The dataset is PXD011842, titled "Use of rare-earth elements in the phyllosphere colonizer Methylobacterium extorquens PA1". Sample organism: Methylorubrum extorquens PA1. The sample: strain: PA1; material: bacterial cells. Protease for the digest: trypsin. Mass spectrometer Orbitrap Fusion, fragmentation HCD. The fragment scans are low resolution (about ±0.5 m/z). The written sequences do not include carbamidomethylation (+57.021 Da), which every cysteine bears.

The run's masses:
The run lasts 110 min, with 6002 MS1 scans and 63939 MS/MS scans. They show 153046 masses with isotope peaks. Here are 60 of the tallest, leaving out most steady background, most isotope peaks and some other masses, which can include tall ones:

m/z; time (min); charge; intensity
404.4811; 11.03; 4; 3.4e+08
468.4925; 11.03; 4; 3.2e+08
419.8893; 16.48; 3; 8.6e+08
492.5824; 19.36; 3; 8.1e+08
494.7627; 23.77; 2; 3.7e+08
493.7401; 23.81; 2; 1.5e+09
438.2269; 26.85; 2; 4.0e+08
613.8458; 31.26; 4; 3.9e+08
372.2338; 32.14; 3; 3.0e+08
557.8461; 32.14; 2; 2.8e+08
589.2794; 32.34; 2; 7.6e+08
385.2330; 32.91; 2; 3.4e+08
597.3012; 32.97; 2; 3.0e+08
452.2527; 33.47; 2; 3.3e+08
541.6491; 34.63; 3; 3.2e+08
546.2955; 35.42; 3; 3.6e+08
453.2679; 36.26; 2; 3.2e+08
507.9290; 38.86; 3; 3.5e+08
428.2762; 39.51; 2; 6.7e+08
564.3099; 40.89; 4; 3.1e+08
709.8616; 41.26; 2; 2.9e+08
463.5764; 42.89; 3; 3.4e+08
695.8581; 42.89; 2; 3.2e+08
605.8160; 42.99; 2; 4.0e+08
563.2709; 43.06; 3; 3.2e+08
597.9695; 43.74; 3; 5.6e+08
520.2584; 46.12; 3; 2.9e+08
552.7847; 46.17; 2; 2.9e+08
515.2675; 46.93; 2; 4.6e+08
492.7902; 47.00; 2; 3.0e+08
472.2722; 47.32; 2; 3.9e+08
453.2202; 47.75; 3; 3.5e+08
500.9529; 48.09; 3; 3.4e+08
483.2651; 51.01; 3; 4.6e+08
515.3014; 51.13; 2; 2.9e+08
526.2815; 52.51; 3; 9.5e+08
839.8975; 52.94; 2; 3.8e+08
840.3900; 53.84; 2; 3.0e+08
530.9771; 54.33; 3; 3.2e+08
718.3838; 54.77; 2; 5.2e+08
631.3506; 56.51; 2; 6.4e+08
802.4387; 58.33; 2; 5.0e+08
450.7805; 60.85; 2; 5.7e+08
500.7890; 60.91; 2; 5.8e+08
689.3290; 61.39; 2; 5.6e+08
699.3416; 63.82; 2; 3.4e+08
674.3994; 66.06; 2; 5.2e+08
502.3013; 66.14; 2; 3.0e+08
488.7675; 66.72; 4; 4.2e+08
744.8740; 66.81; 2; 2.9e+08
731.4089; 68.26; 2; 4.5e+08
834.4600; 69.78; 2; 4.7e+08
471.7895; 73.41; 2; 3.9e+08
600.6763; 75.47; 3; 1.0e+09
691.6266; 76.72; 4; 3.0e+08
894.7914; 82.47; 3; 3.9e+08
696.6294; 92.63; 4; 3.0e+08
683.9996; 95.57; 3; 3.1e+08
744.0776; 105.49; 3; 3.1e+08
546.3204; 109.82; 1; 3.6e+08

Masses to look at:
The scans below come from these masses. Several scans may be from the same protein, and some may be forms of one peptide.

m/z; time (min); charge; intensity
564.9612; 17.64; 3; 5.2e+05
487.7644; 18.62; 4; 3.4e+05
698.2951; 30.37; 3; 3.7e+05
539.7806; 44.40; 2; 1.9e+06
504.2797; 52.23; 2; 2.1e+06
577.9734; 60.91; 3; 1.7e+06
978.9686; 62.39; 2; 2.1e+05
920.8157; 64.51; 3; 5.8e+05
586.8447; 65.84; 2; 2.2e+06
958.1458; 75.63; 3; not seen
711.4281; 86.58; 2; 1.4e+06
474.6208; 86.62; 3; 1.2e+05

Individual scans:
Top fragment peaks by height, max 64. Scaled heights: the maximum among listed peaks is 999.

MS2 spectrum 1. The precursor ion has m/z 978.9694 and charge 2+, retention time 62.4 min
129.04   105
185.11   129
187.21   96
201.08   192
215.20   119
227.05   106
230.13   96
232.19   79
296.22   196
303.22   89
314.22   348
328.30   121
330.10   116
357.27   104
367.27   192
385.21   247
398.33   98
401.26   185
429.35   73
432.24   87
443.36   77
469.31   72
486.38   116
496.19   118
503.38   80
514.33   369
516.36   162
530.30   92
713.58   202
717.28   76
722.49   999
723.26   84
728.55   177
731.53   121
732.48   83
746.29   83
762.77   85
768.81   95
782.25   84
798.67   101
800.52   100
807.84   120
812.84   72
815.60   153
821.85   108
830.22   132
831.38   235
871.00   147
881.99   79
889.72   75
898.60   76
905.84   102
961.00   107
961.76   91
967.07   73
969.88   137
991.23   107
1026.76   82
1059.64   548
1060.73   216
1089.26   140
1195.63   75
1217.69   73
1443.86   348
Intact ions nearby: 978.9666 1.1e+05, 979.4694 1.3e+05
Peptide: EALAEPEGTPFSPDAAAAGR
Estimated confidence: high, 99%
Next best: nothing close
Explained peaks: b2 = 201.08 | y2-NH3 = 215.20 | y2 = 232.19 | b3-H2O = 296.22 | y3 = 303.22 | b3 = 314.22 | a4 or y4-NH3 = 357.27 | b4-H2O = 367.27 | b4 = 385.21 | a5 = 486.38 | b5-H2O = 496.19 | b5 = 514.33 | y6 = 516.36 | y11++ = 530.30 | y15++ or b7-H2O = 722.49 | y8 = 728.55 | y9 = 815.60 | b9 = 898.60 | parent-H2O++ = 969.88 | y11 = 1059.64 | y11 M+1 = 1060.73 | y13 = 1217.69 | y15 = 1443.86

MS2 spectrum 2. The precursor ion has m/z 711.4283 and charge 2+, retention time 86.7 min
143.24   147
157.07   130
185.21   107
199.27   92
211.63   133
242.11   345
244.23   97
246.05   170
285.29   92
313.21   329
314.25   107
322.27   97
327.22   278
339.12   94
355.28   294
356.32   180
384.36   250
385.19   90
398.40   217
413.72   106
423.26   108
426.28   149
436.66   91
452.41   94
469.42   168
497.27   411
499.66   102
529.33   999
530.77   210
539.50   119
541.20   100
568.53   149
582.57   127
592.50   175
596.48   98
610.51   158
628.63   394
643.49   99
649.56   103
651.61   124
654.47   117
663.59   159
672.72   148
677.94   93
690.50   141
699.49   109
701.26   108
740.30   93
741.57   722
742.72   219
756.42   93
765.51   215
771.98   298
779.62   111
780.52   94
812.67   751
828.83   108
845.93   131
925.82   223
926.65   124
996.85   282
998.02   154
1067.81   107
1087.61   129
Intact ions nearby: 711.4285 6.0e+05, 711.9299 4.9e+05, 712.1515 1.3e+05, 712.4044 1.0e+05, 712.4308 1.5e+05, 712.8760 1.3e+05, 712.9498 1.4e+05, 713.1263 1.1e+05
Peptide: LAGLAALALVPGEAR
Estimated confidence: high, 99%
Next best: nothing close
Explained peaks: a2 or y1-H2O = 157.07 | b2 = 185.21 | b3 = 242.11 | y2 = 246.05 | b4 = 355.28 | a5 = 398.40 | b5 = 426.28 | a6 = 469.42 | b6 = 497.27 | y5 = 529.33 | b7-H2O = 592.50 | b7 = 610.51 | y6 = 628.63 | b8-H2O = 663.59 | y7 = 741.57 | y7 M+1 = 742.72 | y8 = 812.67 | y9 = 925.82 | y9 M+1 = 926.65 | y10 = 996.85 | y10 M+1 = 998.02 | y11 = 1067.81

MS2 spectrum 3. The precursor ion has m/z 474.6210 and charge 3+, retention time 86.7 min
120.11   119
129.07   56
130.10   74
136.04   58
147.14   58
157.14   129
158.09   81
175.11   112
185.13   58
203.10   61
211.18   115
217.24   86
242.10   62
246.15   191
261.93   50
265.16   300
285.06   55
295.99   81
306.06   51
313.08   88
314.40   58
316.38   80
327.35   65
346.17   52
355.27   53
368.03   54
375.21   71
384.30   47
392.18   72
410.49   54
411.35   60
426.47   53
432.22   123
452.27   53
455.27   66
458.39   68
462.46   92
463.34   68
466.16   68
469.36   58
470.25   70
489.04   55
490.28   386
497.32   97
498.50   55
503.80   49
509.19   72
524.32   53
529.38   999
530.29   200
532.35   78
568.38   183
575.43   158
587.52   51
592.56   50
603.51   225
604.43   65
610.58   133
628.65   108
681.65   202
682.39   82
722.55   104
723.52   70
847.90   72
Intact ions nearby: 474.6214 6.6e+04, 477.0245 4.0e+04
The same neutral mass as scan 2, in a different charge state and at about the same time. Recurring here: scan 2's b2, b3, b4, b5, b6, y2, y5 and y6.
Peptide: LAGLAALALVPGEAR
Estimated confidence: high, 99%
Next best: nothing close
Explained peaks: a2 or y1-H2O = 157.14 | y1 = 175.11 | b2 = 185.13 | b3 = 242.10 | y2 = 246.15 | y5++ = 265.16 | b4 = 355.27 | y3 = 375.21 | b5 = 426.47 | y4 = 432.22 | y10-H2O++ or y10-NH3++ = 490.28 | b6 = 497.32 | y5 = 529.38 | y5 M+1 = 530.29 | b7 or y13-H2O++ = 610.58 | y6 = 628.65 | b8 = 681.65

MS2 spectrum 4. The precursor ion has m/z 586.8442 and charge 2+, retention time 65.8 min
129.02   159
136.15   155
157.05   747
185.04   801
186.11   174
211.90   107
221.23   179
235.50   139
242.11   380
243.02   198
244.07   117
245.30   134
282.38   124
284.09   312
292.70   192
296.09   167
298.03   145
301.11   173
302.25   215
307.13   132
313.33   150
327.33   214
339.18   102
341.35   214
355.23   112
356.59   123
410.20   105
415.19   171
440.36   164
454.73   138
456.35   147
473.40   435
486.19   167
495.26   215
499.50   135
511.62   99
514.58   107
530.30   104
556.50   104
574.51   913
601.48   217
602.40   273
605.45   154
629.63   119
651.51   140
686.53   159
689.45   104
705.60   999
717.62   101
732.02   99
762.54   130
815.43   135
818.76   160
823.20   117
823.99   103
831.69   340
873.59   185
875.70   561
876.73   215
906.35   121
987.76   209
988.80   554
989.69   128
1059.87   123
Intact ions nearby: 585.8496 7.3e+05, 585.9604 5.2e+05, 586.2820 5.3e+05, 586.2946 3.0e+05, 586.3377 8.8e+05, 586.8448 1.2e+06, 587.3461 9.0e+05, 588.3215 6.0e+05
Peptide: IALGLMTAQVR
Estimated confidence: high, 99%
Next best: nothing close
Explained peaks: a2 or y1-H2O = 157.05 | b2 = 185.04 | a4 = 327.33 | b4 = 355.23 | y7++ = 410.20 | y4-NH3 = 456.35 | y4 = 473.40 | y5-H2O = 556.50 | y5 = 574.51 | y6 = 705.60 | y7 = 818.76 | y8 = 875.70 | y8 M+1 = 876.73 | y9 = 988.80 | y9 M+1 = 989.69 | y10 = 1059.87

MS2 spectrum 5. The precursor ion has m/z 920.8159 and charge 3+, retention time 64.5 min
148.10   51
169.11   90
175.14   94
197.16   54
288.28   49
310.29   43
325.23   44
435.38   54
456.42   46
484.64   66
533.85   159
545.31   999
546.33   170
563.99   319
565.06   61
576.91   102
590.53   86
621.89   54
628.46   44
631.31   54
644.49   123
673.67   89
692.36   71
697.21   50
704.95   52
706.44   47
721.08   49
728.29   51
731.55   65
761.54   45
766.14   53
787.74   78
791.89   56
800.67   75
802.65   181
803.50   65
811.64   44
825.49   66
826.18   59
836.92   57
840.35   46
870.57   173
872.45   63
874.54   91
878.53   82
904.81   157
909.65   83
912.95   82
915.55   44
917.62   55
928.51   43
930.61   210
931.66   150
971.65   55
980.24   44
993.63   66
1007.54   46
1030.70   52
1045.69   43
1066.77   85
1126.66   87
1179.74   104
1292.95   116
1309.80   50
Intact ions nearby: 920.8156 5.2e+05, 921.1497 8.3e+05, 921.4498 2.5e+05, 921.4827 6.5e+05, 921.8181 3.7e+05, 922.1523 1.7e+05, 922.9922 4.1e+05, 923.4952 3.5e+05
Peptide: IEAEREAAPVLLGNGNPVGAGTVPGTDR
Estimated confidence: fairly high, 90%
Next best: nothing close
Explained peaks: y1 = 175.14 | b10++ = 533.85 | y5 = 545.31 | y5 M+1 = 546.33 | y12++ = 563.99 | b11++ = 590.53 | y6 = 644.49 | y15++ = 706.44 | y8 = 802.65 | y8 M+1 = 803.50 | b8 = 870.57 | y10 = 930.61 | y10 M+1 = 931.66 | b20++ = 980.24 | b10 = 1066.77 | y12 = 1126.66 | b11 = 1179.74 | b12 = 1292.95

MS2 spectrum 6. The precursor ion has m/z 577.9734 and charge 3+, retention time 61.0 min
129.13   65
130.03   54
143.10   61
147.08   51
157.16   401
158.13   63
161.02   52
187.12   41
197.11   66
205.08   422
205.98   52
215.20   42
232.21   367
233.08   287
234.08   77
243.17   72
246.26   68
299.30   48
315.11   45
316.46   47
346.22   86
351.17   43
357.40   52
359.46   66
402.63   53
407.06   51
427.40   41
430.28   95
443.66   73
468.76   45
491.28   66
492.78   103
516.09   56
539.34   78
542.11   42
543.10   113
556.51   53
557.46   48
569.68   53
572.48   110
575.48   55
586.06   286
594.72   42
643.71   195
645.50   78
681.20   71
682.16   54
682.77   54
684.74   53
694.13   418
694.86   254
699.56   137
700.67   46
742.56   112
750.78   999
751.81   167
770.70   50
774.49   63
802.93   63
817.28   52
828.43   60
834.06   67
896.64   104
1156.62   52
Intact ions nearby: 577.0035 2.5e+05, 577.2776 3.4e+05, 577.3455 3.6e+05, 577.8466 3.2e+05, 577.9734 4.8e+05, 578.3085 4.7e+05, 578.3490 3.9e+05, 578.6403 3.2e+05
Peptide: TMLTDSGLTIPVRDGR
Estimated confidence: high, 99%
Next best: nothing close
Explained peaks: y1-H2O = 157.16 | a2 = 205.08 | y2 = 232.21 | b3 = 346.22 | b4-NH3 = 430.28 | y11++ = 586.06 | y12++ = 643.71 | y13++ = 694.13 | y6 = 699.56 | y6 M+1 = 700.67 | y14++ or b14++ = 750.78 | y8-NH3 = 896.64

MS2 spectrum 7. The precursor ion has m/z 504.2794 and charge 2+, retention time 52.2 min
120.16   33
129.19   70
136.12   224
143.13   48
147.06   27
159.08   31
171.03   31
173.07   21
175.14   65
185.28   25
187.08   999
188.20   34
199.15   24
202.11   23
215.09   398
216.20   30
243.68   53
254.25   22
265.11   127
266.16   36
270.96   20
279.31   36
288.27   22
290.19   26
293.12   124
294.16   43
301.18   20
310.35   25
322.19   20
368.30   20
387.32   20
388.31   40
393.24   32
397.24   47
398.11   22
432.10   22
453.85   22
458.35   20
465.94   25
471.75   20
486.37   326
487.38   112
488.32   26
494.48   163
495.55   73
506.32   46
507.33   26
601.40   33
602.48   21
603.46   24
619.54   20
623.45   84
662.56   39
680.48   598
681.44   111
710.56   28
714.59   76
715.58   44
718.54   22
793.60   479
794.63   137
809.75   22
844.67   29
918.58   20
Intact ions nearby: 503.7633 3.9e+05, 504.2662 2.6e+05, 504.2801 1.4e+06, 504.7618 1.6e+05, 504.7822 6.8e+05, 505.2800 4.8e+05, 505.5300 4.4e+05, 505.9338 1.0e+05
Peptide: TLIGETAFR
Estimated confidence: high, 99%
Next best: nothing close
Explained peaks: imm(F) = 120.16 | y1 = 175.14 | a2 = 187.08 | b2 = 215.09 | b3-H2O = 310.35 | y2 = 322.19 | y3 = 393.24 | y4 = 494.48 | y5 = 623.45 | y6 = 680.48 | y6 M+1 = 681.44 | y7 = 793.60 | y7 M+1 = 794.63

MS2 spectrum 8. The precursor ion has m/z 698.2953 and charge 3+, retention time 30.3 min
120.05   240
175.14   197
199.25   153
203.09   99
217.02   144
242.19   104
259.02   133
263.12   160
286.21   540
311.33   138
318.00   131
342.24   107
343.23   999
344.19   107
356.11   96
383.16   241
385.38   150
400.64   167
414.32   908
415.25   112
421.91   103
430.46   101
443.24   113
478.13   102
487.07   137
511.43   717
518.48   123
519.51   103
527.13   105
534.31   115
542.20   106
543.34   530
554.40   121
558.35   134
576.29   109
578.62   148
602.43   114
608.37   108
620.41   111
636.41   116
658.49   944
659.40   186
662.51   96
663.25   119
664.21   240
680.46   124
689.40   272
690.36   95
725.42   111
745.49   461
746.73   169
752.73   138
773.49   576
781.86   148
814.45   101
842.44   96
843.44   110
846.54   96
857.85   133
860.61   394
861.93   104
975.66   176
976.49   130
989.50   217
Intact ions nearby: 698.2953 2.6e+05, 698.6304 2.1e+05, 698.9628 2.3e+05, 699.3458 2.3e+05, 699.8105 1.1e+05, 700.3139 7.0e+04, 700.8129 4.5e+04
Peptide: REPQFDSEEDDSDEAPAR
Estimated confidence: high, 99%
Next best: nothing close
Explained peaks: imm(F) = 120.05 | y1 = 175.14 | b2 = 286.21 | y3 = 343.23 | b3 = 383.16 | y4 = 414.32 | y4 M+1 = 415.25 | b4 = 511.43 | y5 = 543.34 | y6 or b5 = 658.49 | y7 = 745.49 | b6 = 773.49 | b7-H2O or y8-H2O = 842.44 | y8-NH3 or b7-NH3 = 843.44 | y8 or b7 = 860.61 | y9 = 975.66 | y9 M+1 = 976.49 | b8 = 989.50

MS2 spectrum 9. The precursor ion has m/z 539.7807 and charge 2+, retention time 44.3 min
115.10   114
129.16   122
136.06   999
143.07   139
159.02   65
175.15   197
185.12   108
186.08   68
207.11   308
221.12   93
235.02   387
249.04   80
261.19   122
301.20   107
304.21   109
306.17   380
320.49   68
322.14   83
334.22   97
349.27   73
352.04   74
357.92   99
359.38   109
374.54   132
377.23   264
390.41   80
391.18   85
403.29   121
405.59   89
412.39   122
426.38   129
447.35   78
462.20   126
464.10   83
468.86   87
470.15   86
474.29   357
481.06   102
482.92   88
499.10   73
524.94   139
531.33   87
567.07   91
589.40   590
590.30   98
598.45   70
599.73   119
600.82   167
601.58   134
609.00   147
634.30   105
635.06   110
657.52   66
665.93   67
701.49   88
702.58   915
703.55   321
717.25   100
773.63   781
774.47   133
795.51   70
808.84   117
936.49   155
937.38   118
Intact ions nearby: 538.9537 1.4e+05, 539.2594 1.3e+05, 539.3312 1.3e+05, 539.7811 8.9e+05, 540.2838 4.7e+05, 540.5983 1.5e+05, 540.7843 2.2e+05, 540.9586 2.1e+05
Peptide: AAYALDAVER
Estimated confidence: high, 99%
Next best: nothing close
Explained peaks: a2 = 115.10 | imm(Y) = 136.06 | b2 = 143.07 | y1 = 175.15 | y2 = 304.21 | b3 = 306.17 | a4 = 349.27 | b4 = 377.23 | y3 = 403.29 | y8++ = 468.86 | y4 = 474.29 | y5 = 589.40 | y5 M+1 = 590.30 | y6 = 702.58 | y6 M+1 = 703.55 | y7 = 773.63 | y7 M+1 = 774.47 | y8 = 936.49 | y8 M+1 = 937.38

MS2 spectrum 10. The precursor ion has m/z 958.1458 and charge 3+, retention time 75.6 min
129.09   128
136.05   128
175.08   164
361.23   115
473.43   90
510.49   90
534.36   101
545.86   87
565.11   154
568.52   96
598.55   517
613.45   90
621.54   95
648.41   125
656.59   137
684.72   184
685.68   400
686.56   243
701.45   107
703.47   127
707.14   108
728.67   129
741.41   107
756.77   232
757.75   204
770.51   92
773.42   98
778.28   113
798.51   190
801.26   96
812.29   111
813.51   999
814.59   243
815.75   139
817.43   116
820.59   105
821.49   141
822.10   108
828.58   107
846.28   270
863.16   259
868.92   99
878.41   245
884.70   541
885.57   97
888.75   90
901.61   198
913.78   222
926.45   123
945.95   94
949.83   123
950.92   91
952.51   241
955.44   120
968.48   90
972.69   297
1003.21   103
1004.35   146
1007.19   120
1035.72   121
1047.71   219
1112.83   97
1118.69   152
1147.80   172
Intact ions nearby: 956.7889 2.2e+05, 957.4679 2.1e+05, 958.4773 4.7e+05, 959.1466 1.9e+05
Peptide: TRLESWQAPADEAEGLAYAGASPALAAR
Estimated confidence: high, 99%
Next best: nothing close
Explained peaks: imm(Y) = 136.05 | y1 = 175.08 | y6 = 598.55 | y7 = 685.68 | b13++ = 728.67 | y8 = 756.77 | b6 = 773.42 | y9 = 813.51 | y9 M+1 = 814.59 | b15++ = 821.49 | b16++ = 878.41 | y10 = 884.70 | y10 M+1 = 885.57 | b7 = 901.61 | b17++ = 913.78 | parent-H2O+++ = 952.51 | b8 = 972.69 | y11 = 1047.71 | y12 = 1118.69

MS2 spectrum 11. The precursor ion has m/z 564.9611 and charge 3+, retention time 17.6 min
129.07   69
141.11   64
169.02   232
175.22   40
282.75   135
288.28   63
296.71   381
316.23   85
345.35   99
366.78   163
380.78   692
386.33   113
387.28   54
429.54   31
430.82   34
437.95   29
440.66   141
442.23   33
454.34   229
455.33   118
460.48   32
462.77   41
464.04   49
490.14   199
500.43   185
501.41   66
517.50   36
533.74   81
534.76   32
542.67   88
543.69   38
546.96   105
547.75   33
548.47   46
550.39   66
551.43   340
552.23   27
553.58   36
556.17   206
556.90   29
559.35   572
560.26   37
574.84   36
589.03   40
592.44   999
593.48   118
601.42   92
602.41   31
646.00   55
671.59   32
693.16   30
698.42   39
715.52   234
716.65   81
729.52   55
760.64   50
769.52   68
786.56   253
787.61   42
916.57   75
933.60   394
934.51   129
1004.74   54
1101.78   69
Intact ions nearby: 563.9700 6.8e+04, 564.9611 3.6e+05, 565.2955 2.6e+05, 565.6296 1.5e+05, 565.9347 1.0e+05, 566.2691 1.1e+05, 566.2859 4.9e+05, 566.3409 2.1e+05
Peptide: RLQGHPAFANTNPNR
Estimated confidence: high, 99%
Next best: nothing close
Explained peaks: y1 = 175.22 | b5++ = 296.71 | b6++ = 345.35 | b7++ = 380.78 | y3 = 386.33 | b8++ = 454.34 | b9++ = 490.14 | y4 = 500.43 | y4 M+1 = 501.41 | b10++ = 546.96 | y10++ = 551.43 | parent-H2O+++ = 559.35 | b5 = 592.44 | b5 M+1 = 593.48 | y5 = 601.42 | y5 M+1 = 602.41 | y6-NH3 = 698.42 | y6 = 715.52 | y6 M+1 = 716.65 | y7 = 786.56 | y7 M+1 = 787.61 | y8-NH3 = 916.57 | y8 = 933.60 | y8 M+1 = 934.51 | y9 = 1004.74 | y10 = 1101.78

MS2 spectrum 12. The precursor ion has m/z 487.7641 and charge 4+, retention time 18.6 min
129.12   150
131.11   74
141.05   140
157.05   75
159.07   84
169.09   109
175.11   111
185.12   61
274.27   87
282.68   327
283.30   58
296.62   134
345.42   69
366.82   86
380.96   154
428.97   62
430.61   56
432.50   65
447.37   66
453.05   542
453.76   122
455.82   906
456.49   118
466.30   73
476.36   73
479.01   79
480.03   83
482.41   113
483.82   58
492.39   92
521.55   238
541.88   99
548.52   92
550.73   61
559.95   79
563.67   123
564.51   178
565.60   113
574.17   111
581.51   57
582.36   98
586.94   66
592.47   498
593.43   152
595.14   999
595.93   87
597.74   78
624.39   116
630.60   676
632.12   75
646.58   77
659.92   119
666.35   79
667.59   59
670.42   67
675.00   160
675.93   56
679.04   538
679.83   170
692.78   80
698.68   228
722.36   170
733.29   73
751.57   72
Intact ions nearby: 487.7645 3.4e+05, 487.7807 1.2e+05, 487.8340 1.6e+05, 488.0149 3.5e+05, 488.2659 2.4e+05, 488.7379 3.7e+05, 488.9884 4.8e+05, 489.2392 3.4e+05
Relative to scan 11, this peptide measures about 255.17 Da heavier. The peaks in common include scan 11's b5, b5++, b7++ and y1. Shifted by that mass, divided by the ion's charge: scan 11's y10++ to 679.04 (y12++ here).
Peptide: RLQGHPAFANTNPNRVR
Estimated confidence: high, 99%
Next best: nothing close
Explained peaks: a1 = 129.12 | y1 = 175.11 | y2 = 274.27 | b5++ = 296.62 | b7++ = 380.96 | y12+++ = 453.05 | y9++ = 521.55 | b5 = 592.47 | b5 M+1 = 593.43 | y10++ = 595.14 | y5-NH3 = 624.39 | y11++ = 630.60 | y12++ = 679.04

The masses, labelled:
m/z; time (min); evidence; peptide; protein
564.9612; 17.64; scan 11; RLQGHPAFANTNPNR; Aminopeptidase N (B7L0D4)
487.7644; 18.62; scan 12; RLQGHPAFANTNPNRVR; Aminopeptidase N (B7L0D4)
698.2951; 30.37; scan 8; REPQFDSEEDDSDEAPAR; DNA translocase FtsK (B7KZJ0)
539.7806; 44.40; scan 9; AAYALDAVER; Aminopeptidase N (B7L0D4)
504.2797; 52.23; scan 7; TLIGETAFR; Aminopeptidase N (B7L0D4)
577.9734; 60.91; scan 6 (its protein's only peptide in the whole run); TMLTDSGLTIPVRDGR; Secondary thiamine-phosphate synthase enzyme (A0A1S1NYZ0) (rests on one peptide)
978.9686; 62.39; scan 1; EALAEPEGTPFSPDAAAAGR; Aminopeptidase N (B7L0D4)
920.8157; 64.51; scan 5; IEAEREAAPVLLGNGNPVGAGTVPGTDR; a variant or close relative of Aminopeptidase N (B7L0D4)
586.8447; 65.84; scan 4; IALGLMTAQVR; Aminopeptidase N (B7L0D4)
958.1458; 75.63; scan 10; TRLESWQAPADEAEGLAYAGASPALAAR; DNA translocase FtsK (B7KZJ0)
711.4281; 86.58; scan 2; LAGLAALALVPGEAR; Aminopeptidase N (B7L0D4)
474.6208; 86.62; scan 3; LAGLAALALVPGEAR; Aminopeptidase N (B7L0D4)

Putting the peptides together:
- Scans 1, 2, 3, 4, 5, 7, 9, 11 and 12: 8 peptides of Aminopeptidase N (Mchl_0476, B7L0D4, Methylorubrum extorquens) or of its close relatives.
- Scans 8 and 10: 2 peptides of DNA translocase FtsK (Mchl_2377, B7KZJ0, Methylorubrum extorquens). These scans cover residues 243-270 and 295-312 of its 871 residues.